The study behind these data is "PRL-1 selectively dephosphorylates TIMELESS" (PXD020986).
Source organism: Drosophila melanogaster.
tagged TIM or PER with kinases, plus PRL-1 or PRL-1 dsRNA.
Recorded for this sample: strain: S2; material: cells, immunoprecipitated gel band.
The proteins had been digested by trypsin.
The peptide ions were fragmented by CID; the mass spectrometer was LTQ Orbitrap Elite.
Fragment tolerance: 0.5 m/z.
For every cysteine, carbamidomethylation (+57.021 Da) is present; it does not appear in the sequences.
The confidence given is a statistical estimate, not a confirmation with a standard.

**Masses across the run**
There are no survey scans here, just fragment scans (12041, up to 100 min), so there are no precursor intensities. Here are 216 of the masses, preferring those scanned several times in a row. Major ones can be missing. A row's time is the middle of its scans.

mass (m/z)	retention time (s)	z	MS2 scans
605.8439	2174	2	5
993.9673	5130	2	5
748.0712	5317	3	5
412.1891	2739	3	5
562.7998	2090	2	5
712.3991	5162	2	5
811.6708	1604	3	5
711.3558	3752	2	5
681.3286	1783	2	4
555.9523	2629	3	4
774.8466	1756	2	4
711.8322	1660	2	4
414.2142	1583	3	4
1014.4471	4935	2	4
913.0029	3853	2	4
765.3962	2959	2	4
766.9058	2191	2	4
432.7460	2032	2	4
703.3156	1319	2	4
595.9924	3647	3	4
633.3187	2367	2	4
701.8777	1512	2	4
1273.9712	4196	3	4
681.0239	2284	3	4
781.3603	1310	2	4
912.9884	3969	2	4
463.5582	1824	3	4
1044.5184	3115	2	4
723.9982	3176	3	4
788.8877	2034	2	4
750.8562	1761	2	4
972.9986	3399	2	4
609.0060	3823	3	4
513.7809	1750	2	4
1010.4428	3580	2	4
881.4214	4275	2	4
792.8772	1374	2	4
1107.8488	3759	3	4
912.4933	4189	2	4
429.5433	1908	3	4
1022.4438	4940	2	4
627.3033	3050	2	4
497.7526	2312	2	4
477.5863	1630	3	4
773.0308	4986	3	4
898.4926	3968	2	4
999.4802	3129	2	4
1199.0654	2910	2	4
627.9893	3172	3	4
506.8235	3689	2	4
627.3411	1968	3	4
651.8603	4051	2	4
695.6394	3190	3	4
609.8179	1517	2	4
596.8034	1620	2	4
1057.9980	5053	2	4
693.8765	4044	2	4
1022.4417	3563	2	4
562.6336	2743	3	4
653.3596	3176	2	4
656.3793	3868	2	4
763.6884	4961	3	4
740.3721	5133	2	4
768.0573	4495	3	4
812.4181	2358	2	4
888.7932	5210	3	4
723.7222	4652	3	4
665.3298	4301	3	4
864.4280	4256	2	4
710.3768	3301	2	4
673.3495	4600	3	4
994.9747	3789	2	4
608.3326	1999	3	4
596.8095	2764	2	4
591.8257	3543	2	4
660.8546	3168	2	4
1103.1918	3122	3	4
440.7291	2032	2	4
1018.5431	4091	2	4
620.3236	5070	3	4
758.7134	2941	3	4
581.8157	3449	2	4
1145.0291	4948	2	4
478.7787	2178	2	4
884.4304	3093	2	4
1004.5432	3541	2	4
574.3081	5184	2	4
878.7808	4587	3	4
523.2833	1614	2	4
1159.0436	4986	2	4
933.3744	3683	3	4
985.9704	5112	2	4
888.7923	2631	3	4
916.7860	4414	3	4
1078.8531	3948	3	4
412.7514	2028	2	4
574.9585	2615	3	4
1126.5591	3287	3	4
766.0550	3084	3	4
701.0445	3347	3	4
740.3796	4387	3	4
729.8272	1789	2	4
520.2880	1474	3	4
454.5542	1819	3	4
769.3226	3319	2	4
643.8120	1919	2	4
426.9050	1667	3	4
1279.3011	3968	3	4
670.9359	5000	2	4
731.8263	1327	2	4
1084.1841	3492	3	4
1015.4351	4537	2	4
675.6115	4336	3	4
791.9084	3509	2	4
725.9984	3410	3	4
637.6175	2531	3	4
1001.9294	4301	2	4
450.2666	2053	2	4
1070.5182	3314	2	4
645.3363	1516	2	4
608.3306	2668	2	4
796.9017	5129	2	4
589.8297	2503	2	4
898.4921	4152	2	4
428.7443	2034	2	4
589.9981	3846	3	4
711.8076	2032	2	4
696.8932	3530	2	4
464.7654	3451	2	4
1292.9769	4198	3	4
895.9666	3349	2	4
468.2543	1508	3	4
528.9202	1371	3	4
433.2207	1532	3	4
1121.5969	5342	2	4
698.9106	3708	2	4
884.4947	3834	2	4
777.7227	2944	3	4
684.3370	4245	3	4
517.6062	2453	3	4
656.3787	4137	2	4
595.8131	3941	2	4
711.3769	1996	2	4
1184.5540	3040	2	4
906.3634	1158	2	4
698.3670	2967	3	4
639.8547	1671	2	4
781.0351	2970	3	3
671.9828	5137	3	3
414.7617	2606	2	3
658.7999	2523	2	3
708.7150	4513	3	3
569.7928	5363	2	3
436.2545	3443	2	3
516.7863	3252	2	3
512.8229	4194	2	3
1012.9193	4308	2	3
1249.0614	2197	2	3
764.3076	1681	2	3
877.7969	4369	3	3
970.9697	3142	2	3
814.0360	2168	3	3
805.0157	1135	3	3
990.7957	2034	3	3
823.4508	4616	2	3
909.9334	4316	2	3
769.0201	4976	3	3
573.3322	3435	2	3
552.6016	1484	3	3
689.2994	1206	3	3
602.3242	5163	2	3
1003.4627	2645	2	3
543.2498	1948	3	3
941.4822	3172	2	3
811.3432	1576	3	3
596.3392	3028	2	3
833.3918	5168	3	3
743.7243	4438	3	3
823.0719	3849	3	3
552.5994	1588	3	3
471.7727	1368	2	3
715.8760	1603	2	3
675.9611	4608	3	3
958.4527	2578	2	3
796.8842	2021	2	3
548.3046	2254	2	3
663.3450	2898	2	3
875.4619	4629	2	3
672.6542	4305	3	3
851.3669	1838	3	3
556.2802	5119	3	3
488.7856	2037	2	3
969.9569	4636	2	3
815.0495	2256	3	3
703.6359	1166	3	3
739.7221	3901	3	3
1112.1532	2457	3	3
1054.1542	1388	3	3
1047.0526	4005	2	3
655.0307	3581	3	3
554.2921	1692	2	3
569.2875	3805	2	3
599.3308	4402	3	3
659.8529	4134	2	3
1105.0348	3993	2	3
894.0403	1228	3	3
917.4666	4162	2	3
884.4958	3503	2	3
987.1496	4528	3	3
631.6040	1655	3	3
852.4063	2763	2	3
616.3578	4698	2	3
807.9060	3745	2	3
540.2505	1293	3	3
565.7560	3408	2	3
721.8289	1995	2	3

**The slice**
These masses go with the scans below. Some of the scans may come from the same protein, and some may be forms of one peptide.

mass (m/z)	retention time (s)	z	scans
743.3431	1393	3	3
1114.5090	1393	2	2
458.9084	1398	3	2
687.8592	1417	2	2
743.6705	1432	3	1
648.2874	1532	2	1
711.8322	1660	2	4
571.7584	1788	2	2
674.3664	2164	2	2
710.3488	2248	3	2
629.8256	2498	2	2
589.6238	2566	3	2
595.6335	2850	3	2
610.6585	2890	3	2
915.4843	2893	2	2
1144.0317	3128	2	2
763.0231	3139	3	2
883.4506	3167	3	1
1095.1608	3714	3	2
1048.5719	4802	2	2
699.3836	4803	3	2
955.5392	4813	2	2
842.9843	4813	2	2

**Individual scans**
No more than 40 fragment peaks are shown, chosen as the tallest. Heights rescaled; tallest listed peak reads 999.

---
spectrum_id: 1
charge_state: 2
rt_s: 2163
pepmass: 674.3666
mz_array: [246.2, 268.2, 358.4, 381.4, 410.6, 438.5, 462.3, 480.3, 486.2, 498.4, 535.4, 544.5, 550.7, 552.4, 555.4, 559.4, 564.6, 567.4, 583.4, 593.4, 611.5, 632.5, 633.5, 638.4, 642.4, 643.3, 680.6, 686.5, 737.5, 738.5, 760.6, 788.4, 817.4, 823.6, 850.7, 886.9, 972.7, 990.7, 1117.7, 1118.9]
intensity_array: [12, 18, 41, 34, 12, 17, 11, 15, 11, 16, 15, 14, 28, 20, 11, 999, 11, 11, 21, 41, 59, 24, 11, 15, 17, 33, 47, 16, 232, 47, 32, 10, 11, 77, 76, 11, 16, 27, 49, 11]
Potential peptides: {"TEPGLLGPPQPNK": "99%"}
Fragment assignments:
| m/z | ion |
|---|---|
| 358.4 | y3 |
| 583.4 | y5 |
| 680.6 | y6 |
| 737.5 | y7 |
| 850.7 | y8 |
| 1117.7 | y11 |
| 559.4 | y11++ |
| 611.5 | b6 |
| 990.7 | b10 |
| 593.4 | b6-H2O |
| 738.5 | y7 isotope |
| 1118.9 | y11 isotope |

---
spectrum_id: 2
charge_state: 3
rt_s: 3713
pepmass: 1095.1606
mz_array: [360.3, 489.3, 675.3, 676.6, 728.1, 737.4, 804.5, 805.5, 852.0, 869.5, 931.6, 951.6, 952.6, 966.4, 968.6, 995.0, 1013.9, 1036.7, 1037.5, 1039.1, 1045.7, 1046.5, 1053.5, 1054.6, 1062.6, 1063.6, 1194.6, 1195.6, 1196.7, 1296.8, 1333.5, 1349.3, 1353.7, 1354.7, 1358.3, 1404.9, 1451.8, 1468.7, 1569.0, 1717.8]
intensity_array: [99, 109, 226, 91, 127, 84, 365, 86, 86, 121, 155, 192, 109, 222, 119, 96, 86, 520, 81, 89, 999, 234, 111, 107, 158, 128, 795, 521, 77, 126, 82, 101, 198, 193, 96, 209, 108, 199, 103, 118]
Potential peptides: {"LPDDEQFHVLPLYTM[+15.9949]DGTDEFESVEGQR": "90%"}
Fragment assignments:
| m/z | ion |
|---|---|
| 360.3 | y3 |
| 489.3 | y4 |
| 675.3 | y6 |
| 804.5 | y7 |
| 951.6 | y8 |
| 1195.6 | y10 |
| 1353.7 | y12 |
| 1468.7 | y13 |
| 1045.7 | y18++ |
| 1194.6 | b10 |
| 1404.9 | b12 |
| 966.4 | b16++ |
| 1062.6 | y9-H2O |
| 1451.8 | y13-NH3 |
| 931.6 | y16-H2O++ |
| 1296.8 | y11 or b22-NH3++ |
| 805.5 | y7 isotope |
| 952.6 | y8 isotope |
| 1196.7 | y10 isotope |
| 1354.7 | y12 isotope |

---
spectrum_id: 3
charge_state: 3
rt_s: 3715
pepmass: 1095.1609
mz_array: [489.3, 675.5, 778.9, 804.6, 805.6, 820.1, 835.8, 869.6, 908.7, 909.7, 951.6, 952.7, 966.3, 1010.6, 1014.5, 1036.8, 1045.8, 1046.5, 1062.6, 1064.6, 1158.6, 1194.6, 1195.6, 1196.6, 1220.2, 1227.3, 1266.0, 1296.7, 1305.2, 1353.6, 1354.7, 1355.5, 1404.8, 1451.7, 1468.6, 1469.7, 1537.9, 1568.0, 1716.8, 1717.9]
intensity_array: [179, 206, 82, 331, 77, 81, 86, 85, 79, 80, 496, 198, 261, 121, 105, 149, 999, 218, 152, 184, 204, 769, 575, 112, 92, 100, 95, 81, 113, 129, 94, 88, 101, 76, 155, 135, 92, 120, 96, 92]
Same precursor as scan 2 and at about the same time. Recurring here: that scan's y4, y6, y7, y8, y10, y12, y13 and y18++.
Potential peptides: {"LPDDEQFHVLPLYTM[+15.9949]DGTDEFESVEGQR": "90%"}
Fragment assignments:
| m/z | ion |
|---|---|
| 489.3 | y4 |
| 675.5 | y6 |
| 804.6 | y7 |
| 951.6 | y8 |
| 1195.6 | y10 |
| 1296.7 | y11 |
| 1353.6 | y12 |
| 1468.6 | y13 |
| 1716.8 | y15 |
| 1045.8 | y18++ |
| 1220.2 | y21++ |
| 1194.6 | b10 |
| 1404.8 | b12 |
| 1568.0 | b13 |
| 908.7 | b15++ |
| 966.3 | b16++ |
| 1305.2 | b22++ |
| 1062.6 | y9-H2O |
| 1451.7 | y13-NH3 |
| 1064.6 | b9-NH3 |
| 805.6 | y7 isotope |
| 952.7 | y8 isotope |
| 1196.6 | y10 isotope |
| 1354.7 | y12 isotope |
| 1469.7 | y13 isotope |
| 1717.9 | y15 isotope |

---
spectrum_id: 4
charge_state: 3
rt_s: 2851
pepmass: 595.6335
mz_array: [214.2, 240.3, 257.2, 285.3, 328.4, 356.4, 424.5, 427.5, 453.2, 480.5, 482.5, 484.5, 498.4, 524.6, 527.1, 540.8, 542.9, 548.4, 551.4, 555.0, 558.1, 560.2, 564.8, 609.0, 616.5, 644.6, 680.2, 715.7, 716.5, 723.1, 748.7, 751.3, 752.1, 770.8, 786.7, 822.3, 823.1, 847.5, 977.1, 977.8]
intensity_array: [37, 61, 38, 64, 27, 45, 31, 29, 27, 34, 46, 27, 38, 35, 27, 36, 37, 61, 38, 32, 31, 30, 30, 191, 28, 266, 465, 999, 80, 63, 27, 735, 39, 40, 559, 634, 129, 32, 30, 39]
Potential peptides: {"AAAAAAAAAEAAAEIDRDR": "90%"}
Fragment assignments:
| m/z | ion |
|---|---|
| 609.0 | y11++ |
| 644.6 | y12++ |
| 680.2 | y13++ |
| 715.7 | y14++ |
| 751.3 | y15++ |
| 786.7 | y16++ |
| 822.3 | y17++ |
| 214.2 | b3 |
| 285.3 | b4 |
| 356.4 | b5 |
| 427.5 | b6 |
| 498.4 | b7 |
| 748.7 | b17++ |
| 551.4 | b8-H2O |

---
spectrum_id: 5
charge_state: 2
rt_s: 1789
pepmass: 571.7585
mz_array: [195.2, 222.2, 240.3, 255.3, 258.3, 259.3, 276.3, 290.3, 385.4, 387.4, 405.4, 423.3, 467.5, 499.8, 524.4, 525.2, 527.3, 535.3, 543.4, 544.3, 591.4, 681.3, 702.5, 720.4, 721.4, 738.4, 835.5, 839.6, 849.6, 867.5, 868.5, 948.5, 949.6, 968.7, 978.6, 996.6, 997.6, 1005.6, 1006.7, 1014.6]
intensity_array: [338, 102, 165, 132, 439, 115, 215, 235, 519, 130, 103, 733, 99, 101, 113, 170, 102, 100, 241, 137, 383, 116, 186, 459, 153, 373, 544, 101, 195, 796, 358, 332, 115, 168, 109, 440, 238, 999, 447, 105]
Potential peptides: {"HGIDEWEEK": "99%"}
Fragment assignments:
| m/z | ion |
|---|---|
| 276.3 | y2 |
| 591.4 | y4 |
| 720.4 | y5 |
| 835.5 | y6 |
| 948.5 | y7 |
| 1005.6 | y8 |
| 195.2 | b2 |
| 423.3 | b4 |
| 738.4 | b6 |
| 867.5 | b7 |
| 996.6 | b8 |
| 258.3 | y2-H2O |
| 387.4 | y3-H2O |
| 702.5 | y5-H2O |
| 290.3 | b3-H2O |
| 524.4 | a5 |
| 405.4 | y3 or b4-H2O |
| 721.4 | y5 isotope |
| 868.5 | b7 isotope |
| 949.6 | y7 isotope |
| 997.6 | b8 isotope |
| 1006.7 | y8 isotope |

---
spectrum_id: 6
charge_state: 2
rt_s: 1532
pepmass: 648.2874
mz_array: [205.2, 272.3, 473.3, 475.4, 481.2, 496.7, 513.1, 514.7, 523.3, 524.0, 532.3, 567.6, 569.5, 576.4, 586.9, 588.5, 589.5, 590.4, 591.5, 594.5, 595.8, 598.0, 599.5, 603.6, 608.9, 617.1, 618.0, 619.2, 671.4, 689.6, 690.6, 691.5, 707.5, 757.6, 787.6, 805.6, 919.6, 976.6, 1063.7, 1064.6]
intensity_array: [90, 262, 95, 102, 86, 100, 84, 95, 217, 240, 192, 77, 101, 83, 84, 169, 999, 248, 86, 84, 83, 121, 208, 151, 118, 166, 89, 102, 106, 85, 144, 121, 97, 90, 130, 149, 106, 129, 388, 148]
Potential peptides: {"TMSGNDTPGYPR": "99%"}
Fragment assignments:
| m/z | ion |
|---|---|
| 272.3 | y2 |
| 589.5 | y5 |
| 690.6 | y6 |
| 805.6 | y7 |
| 919.6 | y8 |
| 976.6 | y9 |
| 1063.7 | y10 |
| 532.3 | y10++ |
| 598.0 | y11++ |
| 707.5 | b7 |
| 475.4 | y4-NH3 |
| 473.3 | b5-H2O |
| 590.4 | y5 isotope |
| 1064.6 | y10 isotope |

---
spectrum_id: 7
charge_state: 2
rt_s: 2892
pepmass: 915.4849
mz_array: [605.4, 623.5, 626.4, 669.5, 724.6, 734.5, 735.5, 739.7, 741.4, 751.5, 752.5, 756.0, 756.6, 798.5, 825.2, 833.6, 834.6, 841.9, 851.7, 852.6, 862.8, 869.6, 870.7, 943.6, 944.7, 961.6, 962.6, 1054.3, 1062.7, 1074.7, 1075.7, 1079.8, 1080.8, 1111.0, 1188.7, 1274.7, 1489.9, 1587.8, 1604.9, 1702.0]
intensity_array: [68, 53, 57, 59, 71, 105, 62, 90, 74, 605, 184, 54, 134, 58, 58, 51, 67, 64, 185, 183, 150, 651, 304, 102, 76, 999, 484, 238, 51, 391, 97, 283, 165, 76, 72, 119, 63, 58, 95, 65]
Potential peptides: {"KPDTNSIIPLPTNYEK": "90%"}
Fragment assignments:
| m/z | ion |
|---|---|
| 751.5 | y6 |
| 961.6 | y8 |
| 1074.7 | y9 |
| 1274.7 | y11 |
| 1489.9 | y13 |
| 1604.9 | y14 |
| 1702.0 | y15 |
| 851.7 | y15++ |
| 756.6 | b7 |
| 869.6 | b8 |
| 1079.8 | b10 |
| 734.5 | y6-NH3 |
| 943.6 | y8-H2O |
| 1587.8 | y14-NH3 |
| 626.4 | b6-NH3 |
| 1062.7 | b10-NH3 |
| 735.5 | y6-NH3 isotope |
| 752.5 | y6 isotope |
| 870.7 | b8 isotope |
| 962.6 | y8 isotope |
| 1075.7 | y9 isotope |
| 1080.8 | b10 isotope |

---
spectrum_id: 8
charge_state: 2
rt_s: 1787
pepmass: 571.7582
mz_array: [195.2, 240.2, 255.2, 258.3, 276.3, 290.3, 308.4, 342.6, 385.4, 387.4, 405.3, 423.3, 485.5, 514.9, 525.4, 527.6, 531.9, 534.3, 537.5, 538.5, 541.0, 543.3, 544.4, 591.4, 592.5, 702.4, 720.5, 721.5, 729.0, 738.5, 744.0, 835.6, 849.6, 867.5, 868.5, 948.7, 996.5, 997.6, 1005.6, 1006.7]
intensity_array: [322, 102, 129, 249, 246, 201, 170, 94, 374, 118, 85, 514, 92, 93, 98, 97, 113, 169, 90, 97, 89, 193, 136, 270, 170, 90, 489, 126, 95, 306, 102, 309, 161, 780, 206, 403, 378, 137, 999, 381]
The same precursor as scan 5 and at about the same time. Recurring here: that scan's b7, b8, y2, y4, y5, y6, y7 and y8.
Potential peptides: {"HGIDEWEEK": "99%"}
Fragment assignments:
| m/z | ion |
|---|---|
| 276.3 | y2 |
| 591.4 | y4 |
| 720.5 | y5 |
| 835.6 | y6 |
| 948.7 | y7 |
| 1005.6 | y8 |
| 195.2 | b2 |
| 308.4 | b3 |
| 423.3 | b4 |
| 738.5 | b6 |
| 867.5 | b7 |
| 996.5 | b8 |
| 258.3 | y2-H2O |
| 387.4 | y3-H2O |
| 702.4 | y5-H2O |
| 290.3 | b3-H2O |
| 534.3 | b5-H2O |
| 849.6 | b7-H2O |
| 405.3 | y3 or b4-H2O |
| 721.5 | y5 isotope |
| 868.5 | b7 isotope |
| 997.6 | b8 isotope |
| 1006.7 | y8 isotope |

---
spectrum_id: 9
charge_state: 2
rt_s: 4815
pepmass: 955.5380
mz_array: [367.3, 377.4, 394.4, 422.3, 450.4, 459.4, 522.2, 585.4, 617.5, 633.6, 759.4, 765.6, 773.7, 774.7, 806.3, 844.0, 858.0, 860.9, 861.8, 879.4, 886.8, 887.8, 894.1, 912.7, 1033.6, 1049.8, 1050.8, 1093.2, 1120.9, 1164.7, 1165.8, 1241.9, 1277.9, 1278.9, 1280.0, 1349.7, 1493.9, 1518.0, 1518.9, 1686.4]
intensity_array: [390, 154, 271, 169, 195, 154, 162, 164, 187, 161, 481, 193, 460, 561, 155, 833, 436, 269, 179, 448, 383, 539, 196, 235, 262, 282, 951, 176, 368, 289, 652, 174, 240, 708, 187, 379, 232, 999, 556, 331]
Potential peptides: {"PGAPAPAALDYLTGILITR": "90%"}
Fragment assignments:
| m/z | ion |
|---|---|
| 773.7 | y7 |
| 886.8 | y8 |
| 1049.8 | y9 |
| 1164.7 | y10 |
| 1277.9 | y11 |
| 759.4 | y14++ |
| 394.4 | b5 |
| 633.6 | b8 |
| 377.4 | b5-NH3 |
| 1493.9 | a16 |

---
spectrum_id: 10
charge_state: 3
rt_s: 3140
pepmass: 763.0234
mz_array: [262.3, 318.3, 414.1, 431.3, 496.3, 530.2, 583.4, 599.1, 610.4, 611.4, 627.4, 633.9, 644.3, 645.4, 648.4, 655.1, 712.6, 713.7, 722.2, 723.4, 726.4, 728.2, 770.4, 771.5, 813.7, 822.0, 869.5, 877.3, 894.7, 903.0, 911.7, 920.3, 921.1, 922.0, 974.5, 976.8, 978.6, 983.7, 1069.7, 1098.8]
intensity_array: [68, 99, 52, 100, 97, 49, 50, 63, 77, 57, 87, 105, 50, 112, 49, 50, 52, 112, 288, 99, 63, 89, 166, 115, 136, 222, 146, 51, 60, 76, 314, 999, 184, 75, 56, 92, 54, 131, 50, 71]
Potential peptides: {"FSTLPVLSCGQNNVCNYASR": "99%"}
Fragment assignments:
| m/z | ion |
|---|---|
| 262.3 | y2 |
| 496.3 | y4 |
| 610.4 | y5 |
| 770.4 | y6 |
| 869.5 | y7 |
| 983.7 | y8 |
| 722.2 | y12++ |
| 822.0 | y14++ |
| 920.3 | y16++ |
| 976.8 | y17++ |
| 645.4 | b6 |
| 318.3 | b3-H2O |
| 431.3 | b4-H2O |
| 627.4 | b6-H2O |

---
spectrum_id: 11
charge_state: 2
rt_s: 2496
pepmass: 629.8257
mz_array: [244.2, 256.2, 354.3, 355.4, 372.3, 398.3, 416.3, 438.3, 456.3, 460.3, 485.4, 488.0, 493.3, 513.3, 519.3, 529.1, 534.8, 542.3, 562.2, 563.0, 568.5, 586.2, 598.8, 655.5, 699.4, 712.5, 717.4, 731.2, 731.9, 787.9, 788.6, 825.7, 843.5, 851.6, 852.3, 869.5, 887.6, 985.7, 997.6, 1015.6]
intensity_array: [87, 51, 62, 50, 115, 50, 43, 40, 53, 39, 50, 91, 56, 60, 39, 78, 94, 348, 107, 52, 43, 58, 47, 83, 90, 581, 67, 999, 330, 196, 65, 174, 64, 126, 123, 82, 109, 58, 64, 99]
Potential peptides: {"DGTCLGLGIQPK": "99%"}
Fragment assignments:
| m/z | ion |
|---|---|
| 244.2 | y2 |
| 372.3 | y3 |
| 485.4 | y4 |
| 542.3 | y5 |
| 655.5 | y6 |
| 712.5 | y7 |
| 825.7 | y8 |
| 985.7 | y9 |
| 493.3 | y9++ |
| 717.4 | b7 |
| 887.6 | b9 |
| 1015.6 | b10 |
| 354.3 | y3-H2O |
| 256.2 | b3-H2O |
| 416.3 | b4-H2O |
| 586.2 | b6-H2O |
| 699.4 | b7-H2O |
| 869.5 | b9-H2O |
| 997.6 | b10-H2O |
| 519.3 | a5 |

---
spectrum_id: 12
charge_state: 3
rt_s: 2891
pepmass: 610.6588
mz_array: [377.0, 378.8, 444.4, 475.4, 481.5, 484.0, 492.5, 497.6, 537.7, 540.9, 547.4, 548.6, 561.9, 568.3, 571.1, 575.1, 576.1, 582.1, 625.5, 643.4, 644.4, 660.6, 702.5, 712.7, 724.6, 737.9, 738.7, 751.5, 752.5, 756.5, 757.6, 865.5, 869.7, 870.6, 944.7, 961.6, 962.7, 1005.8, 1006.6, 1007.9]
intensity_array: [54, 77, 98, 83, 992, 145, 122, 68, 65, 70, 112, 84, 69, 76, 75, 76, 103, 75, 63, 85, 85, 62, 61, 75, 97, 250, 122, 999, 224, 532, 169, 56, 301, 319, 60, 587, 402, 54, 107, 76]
Same neutral mass as scan 7, in a different charge state and at about the same time. The peaks in common include scan 7's b7, b8, y6 and y8.
Potential peptides: {"KPDTNSIIPLPTNYEK": "90%"}
Fragment assignments:
| m/z | ion |
|---|---|
| 751.5 | y6 |
| 961.6 | y8 |
| 481.5 | y8++ |
| 643.4 | b6 |
| 756.5 | b7 |
| 378.8 | b7++ |
| 869.7 | b8 |
| 484.0 | b9++ |
| 625.5 | b6-H2O |
| 752.5 | y6 isotope |
| 757.6 | b7 isotope |
| 962.7 | y8 isotope |

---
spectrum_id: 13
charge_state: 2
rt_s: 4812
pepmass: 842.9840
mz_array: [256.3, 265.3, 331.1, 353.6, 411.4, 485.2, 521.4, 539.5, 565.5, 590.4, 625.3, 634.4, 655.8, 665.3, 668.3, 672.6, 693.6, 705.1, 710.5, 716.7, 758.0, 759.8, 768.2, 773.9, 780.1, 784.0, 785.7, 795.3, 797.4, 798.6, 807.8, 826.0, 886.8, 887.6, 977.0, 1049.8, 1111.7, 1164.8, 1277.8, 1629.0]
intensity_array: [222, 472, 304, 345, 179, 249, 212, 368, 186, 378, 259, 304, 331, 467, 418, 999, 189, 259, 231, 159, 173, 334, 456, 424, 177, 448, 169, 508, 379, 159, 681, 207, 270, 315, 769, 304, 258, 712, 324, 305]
Against scan 9, this peptide measures about 225.11 Da lighter. Shared peaks include that scan's y8, y9, y10 and y11.
Potential peptides: {"PAPAALDYLTGILITR": "90%"}
Fragment assignments:
| m/z | ion |
|---|---|
| 672.6 | y6 |
| 886.8 | y8 |
| 1049.8 | y9 |
| 1164.8 | y10 |
| 1277.8 | y11 |
| 710.5 | y13++ |
| 521.4 | b6 |
| 785.7 | y15-H2O++ |

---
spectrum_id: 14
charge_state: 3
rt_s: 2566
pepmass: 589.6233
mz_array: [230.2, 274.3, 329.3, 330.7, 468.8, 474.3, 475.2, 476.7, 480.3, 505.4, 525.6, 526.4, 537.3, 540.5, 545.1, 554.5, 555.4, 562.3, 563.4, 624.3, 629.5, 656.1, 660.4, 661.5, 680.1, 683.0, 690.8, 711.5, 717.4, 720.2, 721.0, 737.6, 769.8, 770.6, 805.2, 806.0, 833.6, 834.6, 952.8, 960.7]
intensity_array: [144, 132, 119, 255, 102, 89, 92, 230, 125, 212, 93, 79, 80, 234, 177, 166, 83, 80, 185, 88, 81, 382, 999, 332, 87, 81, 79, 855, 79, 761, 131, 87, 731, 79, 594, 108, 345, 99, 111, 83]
Potential peptides: {"TGAVQM[+15.9949]LDKFPCEVR": "99%"}
Fragment assignments:
| m/z | ion |
|---|---|
| 274.3 | y2 |
| 563.4 | y4 |
| 660.4 | y5 |
| 330.7 | y5++ |
| 656.1 | y10++ |
| 720.2 | y11++ |
| 769.8 | y12++ |
| 805.2 | y13++ |
| 537.3 | y13+++ |
| 833.6 | y14++ |
| 230.2 | b3 |
| 329.3 | b4 |
| 717.4 | b7 |
| 960.7 | b9 |
| 554.5 | b10++ |
| 683.0 | b12++ |
| 661.5 | y5 isotope |

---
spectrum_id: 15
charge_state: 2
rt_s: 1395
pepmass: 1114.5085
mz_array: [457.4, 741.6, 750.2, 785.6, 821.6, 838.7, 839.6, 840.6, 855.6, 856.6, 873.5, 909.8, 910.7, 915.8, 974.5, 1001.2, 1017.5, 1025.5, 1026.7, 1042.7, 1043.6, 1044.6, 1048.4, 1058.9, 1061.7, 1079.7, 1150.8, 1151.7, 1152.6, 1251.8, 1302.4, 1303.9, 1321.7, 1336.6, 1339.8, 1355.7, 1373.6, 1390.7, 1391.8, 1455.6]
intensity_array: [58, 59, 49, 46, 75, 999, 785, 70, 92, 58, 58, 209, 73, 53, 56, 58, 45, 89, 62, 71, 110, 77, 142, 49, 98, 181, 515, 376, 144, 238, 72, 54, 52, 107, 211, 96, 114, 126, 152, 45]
Potential peptides: {"SNQSNNSSASTPGSAPPSTPSPR": "60%", "none of these": "40%"}
Fragment assignments:
| m/z | ion |
|---|---|
| 741.6 | y7 |
| 838.7 | y8 |
| 909.8 | y9 |
| 1150.8 | y12 |
| 1251.8 | y13 |
| 1390.7 | b15 |
| 821.6 | y8-NH3 |
| 1321.7 | y14-NH3 |
| 1391.8 | y15-H2O |
| 873.5 | b9-NH3 |
| 1061.7 | b11-NH3 |
| 910.7 | y9 isotope |
| 1151.7 | y12 isotope |

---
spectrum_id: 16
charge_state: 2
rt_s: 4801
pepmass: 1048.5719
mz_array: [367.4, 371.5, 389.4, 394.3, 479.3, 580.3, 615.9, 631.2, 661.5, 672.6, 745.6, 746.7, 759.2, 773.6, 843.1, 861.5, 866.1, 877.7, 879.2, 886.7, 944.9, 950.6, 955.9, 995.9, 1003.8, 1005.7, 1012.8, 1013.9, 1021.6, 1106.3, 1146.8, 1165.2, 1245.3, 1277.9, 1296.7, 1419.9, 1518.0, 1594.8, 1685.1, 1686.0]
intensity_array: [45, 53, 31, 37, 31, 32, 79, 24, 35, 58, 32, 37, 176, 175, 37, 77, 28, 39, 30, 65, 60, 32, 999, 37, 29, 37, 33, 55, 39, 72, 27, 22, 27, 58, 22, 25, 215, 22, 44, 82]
Against scan 9, this peptide measures about 186.07 Da heavier. The peaks in common include scan 9's y7, y8, y11 and y14++. Shifted by that mass: that scan's b5 to 580.3 (b7 here).
Potential peptides: {"GEPGAPAPAALDYLTGILITR": "99%"}
Fragment assignments:
| m/z | ion |
|---|---|
| 389.4 | y3 |
| 672.6 | y6 |
| 773.6 | y7 |
| 886.7 | y8 |
| 1277.9 | y11 |
| 1419.9 | y13 |
| 759.2 | y14++ |
| 1685.1 | y16 |
| 843.1 | y16++ |
| 955.9 | y19++ |
| 580.3 | b7 |
| 1594.8 | b17 |
| 371.5 | y3-H2O |
| 1146.8 | y10-H2O |
| 394.3 | b5-H2O |

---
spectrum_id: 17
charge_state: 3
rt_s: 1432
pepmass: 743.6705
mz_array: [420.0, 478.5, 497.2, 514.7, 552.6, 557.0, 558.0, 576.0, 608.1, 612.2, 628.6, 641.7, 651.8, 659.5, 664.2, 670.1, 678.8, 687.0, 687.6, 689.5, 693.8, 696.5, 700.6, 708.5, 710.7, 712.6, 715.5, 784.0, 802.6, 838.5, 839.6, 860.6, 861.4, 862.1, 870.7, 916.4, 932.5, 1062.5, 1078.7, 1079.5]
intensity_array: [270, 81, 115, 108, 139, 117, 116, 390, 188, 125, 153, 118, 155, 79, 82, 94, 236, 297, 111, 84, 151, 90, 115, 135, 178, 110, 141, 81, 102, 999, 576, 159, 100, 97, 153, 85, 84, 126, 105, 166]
Potential peptides: unknown

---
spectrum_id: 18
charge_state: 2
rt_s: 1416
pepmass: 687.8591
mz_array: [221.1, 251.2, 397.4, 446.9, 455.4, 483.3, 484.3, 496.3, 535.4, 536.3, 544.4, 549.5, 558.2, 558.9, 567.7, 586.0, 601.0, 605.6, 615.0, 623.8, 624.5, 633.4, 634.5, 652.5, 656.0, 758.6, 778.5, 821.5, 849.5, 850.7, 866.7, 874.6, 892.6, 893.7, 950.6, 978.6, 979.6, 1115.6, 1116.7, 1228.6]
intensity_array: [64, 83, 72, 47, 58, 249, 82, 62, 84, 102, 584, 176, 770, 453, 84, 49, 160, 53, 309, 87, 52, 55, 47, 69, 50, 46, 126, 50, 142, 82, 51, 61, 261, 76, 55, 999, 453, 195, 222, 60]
Potential peptides: {"[-17.0265]-QGGTRPPTAEHLK": "99%"}
Fragment assignments:
| m/z | ion |
|---|---|
| 397.4 | y3 |
| 892.6 | y8 |
| 446.9 | y8++ |
| 483.3 | b5 |
| 778.5 | b8 |
| 849.5 | b9 |
| 978.6 | b10 |
| 1115.6 | b11 |
| 558.2 | b11++ |
| 1228.6 | b12 |
| 615.0 | b12++ |
| 874.6 | y8-H2O |
| 549.5 | b11-H2O++ |
| 455.4 | a5 |
| 821.5 | a9 |
| 950.6 | a10 |
| 484.3 | b5 isotope |
| 850.7 | b9 isotope |
| 893.7 | y8 isotope |
| 979.6 | b10 isotope |

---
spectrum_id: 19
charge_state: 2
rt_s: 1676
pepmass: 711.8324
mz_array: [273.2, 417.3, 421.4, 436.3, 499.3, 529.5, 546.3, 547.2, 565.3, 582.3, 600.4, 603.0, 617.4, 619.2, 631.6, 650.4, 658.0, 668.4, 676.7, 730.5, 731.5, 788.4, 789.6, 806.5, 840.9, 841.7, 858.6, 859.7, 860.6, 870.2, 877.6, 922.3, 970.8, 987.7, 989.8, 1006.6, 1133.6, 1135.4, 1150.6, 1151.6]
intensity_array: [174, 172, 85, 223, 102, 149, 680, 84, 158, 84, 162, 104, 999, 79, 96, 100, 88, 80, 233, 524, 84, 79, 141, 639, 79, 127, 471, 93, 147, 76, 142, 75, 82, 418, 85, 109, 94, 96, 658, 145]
Potential peptides: {"MASTSSSQPEKNR": "40%", "RMEEMEENARK": "10%", "none of these": "50%"}
Fragment assignments for the leading candidate:
| m/z | ion |
|---|---|
| 417.3 | y3 |
| 546.3 | y4 |
| 858.6 | y7 |
| 1133.6 | y10 |
| 565.3 | b6 |
| 877.6 | b9 |
| 1006.6 | b10 |
| 529.5 | y4-NH3 |
| 859.7 | y7 isotope |

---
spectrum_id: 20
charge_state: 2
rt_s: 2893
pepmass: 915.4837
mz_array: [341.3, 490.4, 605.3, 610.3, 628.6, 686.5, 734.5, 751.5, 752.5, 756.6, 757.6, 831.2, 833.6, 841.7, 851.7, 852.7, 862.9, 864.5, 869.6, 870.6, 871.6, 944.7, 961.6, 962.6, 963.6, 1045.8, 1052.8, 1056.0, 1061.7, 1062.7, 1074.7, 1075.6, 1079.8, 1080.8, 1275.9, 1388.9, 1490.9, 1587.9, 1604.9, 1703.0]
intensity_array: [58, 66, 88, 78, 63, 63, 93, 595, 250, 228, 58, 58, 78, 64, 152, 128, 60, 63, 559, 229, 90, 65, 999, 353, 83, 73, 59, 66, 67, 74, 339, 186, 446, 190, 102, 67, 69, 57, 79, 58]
The same neutral mass as scan 12, in a different charge state and at about the same time. Shared peaks include that scan's b7, b8, y6 and y8.
Potential peptides: {"KPDTNSIIPLPTNYEK": "99%"}
Fragment assignments:
| m/z | ion |
|---|---|
| 751.5 | y6 |
| 864.5 | y7 |
| 961.6 | y8 |
| 1074.7 | y9 |
| 1388.9 | y12 |
| 1604.9 | y14 |
| 851.7 | y15++ |
| 341.3 | b3 |
| 756.6 | b7 |
| 869.6 | b8 |
| 1079.8 | b10 |
| 734.5 | y6-NH3 |
| 944.7 | y8-NH3 |
| 1587.9 | y14-NH3 |
| 1061.7 | b10-H2O |
| 1062.7 | b10-NH3 |
| 841.7 | a8 |
| 752.5 | y6 isotope |
| 757.6 | b7 isotope |
| 870.6 | b8 isotope |
| 962.6 | y8 isotope |
| 1075.6 | y9 isotope |
| 1080.8 | b10 isotope |

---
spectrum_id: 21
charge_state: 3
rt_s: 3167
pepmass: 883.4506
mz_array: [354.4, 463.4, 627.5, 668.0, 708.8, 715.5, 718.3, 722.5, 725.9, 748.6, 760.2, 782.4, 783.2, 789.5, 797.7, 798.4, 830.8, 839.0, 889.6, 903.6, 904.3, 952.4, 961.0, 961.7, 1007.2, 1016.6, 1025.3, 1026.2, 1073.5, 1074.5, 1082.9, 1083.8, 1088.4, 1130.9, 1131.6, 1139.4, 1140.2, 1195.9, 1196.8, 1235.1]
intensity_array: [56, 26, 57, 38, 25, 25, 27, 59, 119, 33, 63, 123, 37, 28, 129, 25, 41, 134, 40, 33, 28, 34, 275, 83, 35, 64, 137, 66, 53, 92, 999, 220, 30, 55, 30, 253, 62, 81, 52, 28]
Potential peptides: {"EELIDEDELIDTHGNGLKPIGGVGK": "90%"}
Fragment assignments:
| m/z | ion |
|---|---|
| 627.5 | y7 |
| 463.4 | y10++ |
| 668.0 | y14++ |
| 725.9 | y15++ |
| 782.4 | y16++ |
| 961.0 | y19++ |
| 1025.3 | y20++ |
| 1082.9 | y21++ |
| 1139.4 | y22++ |
| 1195.9 | y23++ |
| 797.7 | y23+++ |

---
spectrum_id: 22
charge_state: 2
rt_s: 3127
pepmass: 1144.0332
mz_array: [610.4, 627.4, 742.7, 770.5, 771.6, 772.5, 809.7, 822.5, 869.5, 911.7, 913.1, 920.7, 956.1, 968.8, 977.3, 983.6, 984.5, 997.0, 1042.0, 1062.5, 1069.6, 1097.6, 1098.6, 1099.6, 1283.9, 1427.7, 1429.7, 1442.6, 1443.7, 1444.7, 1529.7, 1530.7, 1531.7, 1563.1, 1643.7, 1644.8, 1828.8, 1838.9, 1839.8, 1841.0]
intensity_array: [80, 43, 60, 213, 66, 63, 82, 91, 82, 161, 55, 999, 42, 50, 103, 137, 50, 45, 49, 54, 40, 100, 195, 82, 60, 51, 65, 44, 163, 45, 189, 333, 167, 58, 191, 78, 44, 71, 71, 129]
Same neutral mass as scan 10, at another charge and at about the same time. The peaks in common include that scan's y5, y6, y7 and y8.
Potential peptides: {"FSTLPVLSCGQNNVCNYASR": "90%"}
Fragment assignments:
| m/z | ion |
|---|---|
| 610.4 | y5 |
| 770.5 | y6 |
| 869.5 | y7 |
| 983.6 | y8 |
| 1097.6 | y9 |
| 1442.6 | y12 |
| 1529.7 | y13 |
| 1838.9 | y16 |
| 1062.5 | b10 |
| 627.4 | b6-H2O |
| 771.6 | y6 isotope |
| 984.5 | y8 isotope |
| 1839.8 | y16 isotope |

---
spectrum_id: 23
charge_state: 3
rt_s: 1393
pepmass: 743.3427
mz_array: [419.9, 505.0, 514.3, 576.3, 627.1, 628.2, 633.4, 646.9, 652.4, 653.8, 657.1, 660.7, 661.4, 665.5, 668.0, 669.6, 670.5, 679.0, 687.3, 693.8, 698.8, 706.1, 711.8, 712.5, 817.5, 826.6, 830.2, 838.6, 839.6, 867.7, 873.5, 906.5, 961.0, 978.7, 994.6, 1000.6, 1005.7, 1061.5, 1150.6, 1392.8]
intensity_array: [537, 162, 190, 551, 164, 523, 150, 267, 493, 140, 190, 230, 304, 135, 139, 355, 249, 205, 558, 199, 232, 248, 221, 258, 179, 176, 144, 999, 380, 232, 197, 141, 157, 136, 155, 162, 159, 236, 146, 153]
Potential peptides: {"SNQSNNSSASTPGSAPPSTPSPR": "60%", "none of these": "40%"}
Fragment assignments:
| m/z | ion |
|---|---|
| 838.6 | y8 |
| 419.9 | y8++ |
| 1150.6 | y12 |
| 576.3 | y12++ |
| 669.6 | y14++ |
| 906.5 | y19++ |
| 514.3 | b5-NH3 |
| 628.2 | b6-NH3 |
| 839.6 | y8 isotope |

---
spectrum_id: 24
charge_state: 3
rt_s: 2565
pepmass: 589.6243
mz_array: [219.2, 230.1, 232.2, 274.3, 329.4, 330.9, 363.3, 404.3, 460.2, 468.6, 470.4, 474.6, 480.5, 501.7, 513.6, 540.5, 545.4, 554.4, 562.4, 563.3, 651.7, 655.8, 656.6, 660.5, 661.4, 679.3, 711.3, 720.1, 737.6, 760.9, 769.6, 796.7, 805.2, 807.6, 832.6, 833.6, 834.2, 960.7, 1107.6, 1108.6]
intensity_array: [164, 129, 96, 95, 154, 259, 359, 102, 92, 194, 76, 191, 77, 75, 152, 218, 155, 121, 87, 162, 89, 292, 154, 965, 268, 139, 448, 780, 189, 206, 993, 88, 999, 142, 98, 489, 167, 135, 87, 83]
Same precursor as scan 14 and at about the same time. Shared peaks include that scan's y4, y5, y5++, y10++, y11++, y12++, y13++ and y14++.
Potential peptides: {"TGAVQM[+15.9949]LDKFPCEVR": "99%"}
Fragment assignments:
| m/z | ion |
|---|---|
| 274.3 | y2 |
| 563.3 | y4 |
| 660.5 | y5 |
| 330.9 | y5++ |
| 807.6 | y6 |
| 404.3 | y6++ |
| 468.6 | y7++ |
| 655.8 | y10++ |
| 720.1 | y11++ |
| 480.5 | y11+++ |
| 769.6 | y12++ |
| 513.6 | y12+++ |
| 805.2 | y13++ |
| 833.6 | y14++ |
| 329.4 | b4 |
| 832.6 | b8 |
| 960.7 | b9 |
| 554.4 | b10++ |
| 711.3 | y11-H2O++ |
| 545.4 | y4-H2O or b10-H2O++ |
| 661.4 | y5 isotope |

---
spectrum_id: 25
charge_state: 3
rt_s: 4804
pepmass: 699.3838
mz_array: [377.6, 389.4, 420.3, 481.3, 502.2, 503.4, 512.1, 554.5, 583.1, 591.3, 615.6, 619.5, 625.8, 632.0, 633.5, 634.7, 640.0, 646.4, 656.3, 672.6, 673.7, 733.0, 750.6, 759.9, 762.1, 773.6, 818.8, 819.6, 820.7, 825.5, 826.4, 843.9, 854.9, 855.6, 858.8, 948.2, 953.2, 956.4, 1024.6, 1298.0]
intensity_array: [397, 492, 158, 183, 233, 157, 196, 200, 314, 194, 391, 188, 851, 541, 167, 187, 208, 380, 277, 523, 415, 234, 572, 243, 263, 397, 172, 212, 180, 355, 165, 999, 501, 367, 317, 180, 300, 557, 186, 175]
The same neutral mass as scan 16, at another charge and at about the same time. Recurring here: scan 16's y3, y6 and y7.
Potential peptides: {"GEPGAPAPAALDYLTGILITR": "90%"}
Fragment assignments:
| m/z | ion |
|---|---|
| 389.4 | y3 |
| 615.6 | y5 |
| 672.6 | y6 |
| 773.6 | y7 |
| 583.1 | y10++ |
| 819.6 | b10 |
| 854.9 | b18++ |
| 481.3 | a6 |

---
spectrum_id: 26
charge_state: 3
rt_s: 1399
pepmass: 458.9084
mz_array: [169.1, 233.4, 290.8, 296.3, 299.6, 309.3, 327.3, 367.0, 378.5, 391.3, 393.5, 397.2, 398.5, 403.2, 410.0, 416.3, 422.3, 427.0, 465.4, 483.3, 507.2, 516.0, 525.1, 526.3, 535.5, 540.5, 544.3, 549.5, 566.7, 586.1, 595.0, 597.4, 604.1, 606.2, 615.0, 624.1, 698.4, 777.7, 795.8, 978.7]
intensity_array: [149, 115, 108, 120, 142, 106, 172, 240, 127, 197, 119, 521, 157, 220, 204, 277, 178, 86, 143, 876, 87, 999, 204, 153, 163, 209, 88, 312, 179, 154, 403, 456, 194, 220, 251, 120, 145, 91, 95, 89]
The same neutral mass as scan 18, at another charge and at about the same time. Shared peaks include scan 18's b5, b12++ and y3.
Potential peptides: {"[-17.0265]-QGGTRPPTAEHLK": "99%"}
Fragment assignments:
| m/z | ion |
|---|---|
| 397.2 | y3 |
| 526.3 | y4 |
| 597.4 | y5 |
| 698.4 | y6 |
| 525.1 | y9++ |
| 604.1 | y11++ |
| 403.2 | y11+++ |
| 169.1 | b2 |
| 327.3 | b4 |
| 483.3 | b5 |
| 290.8 | b6++ |
| 615.0 | b12++ |
| 516.0 | y9-H2O++ |
| 595.0 | y11-H2O++ |
| 549.5 | b11-H2O++ |

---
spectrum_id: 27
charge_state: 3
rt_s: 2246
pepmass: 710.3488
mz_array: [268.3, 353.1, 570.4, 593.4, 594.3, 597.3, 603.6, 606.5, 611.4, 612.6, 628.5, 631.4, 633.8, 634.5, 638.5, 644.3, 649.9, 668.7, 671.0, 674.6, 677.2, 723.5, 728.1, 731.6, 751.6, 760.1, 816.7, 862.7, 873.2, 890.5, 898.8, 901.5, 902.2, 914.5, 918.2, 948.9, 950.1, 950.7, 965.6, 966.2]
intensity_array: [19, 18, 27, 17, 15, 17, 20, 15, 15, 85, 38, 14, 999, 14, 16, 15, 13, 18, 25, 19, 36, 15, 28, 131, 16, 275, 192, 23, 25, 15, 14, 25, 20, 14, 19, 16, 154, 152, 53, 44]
Potential peptides: {"TEPGLLGPPQPNKM[+15.9949]EGYER": "90%"}
Fragment assignments:
| m/z | ion |
|---|---|
| 570.4 | y9++ |
| 731.6 | y12++ |
| 760.1 | y13++ |
| 816.7 | y14++ |
| 873.2 | y15++ |
| 901.5 | y16++ |
| 950.1 | y17++ |
| 633.8 | y17+++ |

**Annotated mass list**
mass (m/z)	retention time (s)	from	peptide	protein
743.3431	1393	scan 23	SNQSNNSSASTPGSAPPSTPSPR (uncertain)	Tet, if the peptide is right
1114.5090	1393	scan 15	SNQSNNSSASTPGSAPPSTPSPR (uncertain)	Tet, if the peptide is right
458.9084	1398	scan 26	[-17.0265]-QGGTRPPTAEHLK	Tet
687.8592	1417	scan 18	[-17.0265]-QGGTRPPTAEHLK	Tet
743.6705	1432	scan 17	no label	-
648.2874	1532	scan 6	TMSGNDTPGYPR	Tet
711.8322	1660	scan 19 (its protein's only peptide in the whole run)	MASTSSSQPEKNR (only a guess)	Cad86C, if the peptide is right (rests on one peptide)
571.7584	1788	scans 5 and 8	HGIDEWEEK	Tet
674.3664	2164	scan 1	TEPGLLGPPQPNK	Tet
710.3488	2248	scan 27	TEPGLLGPPQPNKM[+15.9949]EGYER	Tet
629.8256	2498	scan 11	DGTCLGLGIQPK	Tet
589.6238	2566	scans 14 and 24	TGAVQM[+15.9949]LDKFPCEVR	Tet
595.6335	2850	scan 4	AAAAAAAAAEAAAEIDRDR	Tet
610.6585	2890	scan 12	KPDTNSIIPLPTNYEK	Tet
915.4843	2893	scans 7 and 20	KPDTNSIIPLPTNYEK	Tet
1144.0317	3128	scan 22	FSTLPVLSCGQNNVCNYASR	Col4a1
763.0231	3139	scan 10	FSTLPVLSCGQNNVCNYASR	Col4a1
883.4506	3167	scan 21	EELIDEDELIDTHGNGLKPIGGVGK	Tet
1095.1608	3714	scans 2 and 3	LPDDEQFHVLPLYTM[+15.9949]DGTDEFESVEGQR	Tet
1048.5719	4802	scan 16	GEPGAPAPAALDYLTGILITR	Col4a1
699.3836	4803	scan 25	GEPGAPAPAALDYLTGILITR	Col4a1
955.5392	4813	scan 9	PGAPAPAALDYLTGILITR	Col4a1
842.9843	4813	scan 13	PAPAALDYLTGILITR	Col4a1

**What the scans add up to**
- Scans 1, 2, 3, 4, 5, 6, 7, 8, 11, 12, 14, 18, 20, 21, 24, 26 and 27: 11 peptides of Methylcytosine dioxygenase TET (Tet, M9NEY8). These scans cover residues 951-962, 1301-1319, 1359-1377, 1470-1485, 1548-1597, 1912-1939, 1944-1958 and 2673-2681 of its 2860 residues. Scans 15 and 23 may belong here too.
- Scans 9, 10, 13, 16, 22 and 25: 4 peptides of Collagen alpha-1(IV) chain (Col4a1, P08120). These scans cover residues 1540-1560 and 1607-1626 of its 1779 residues.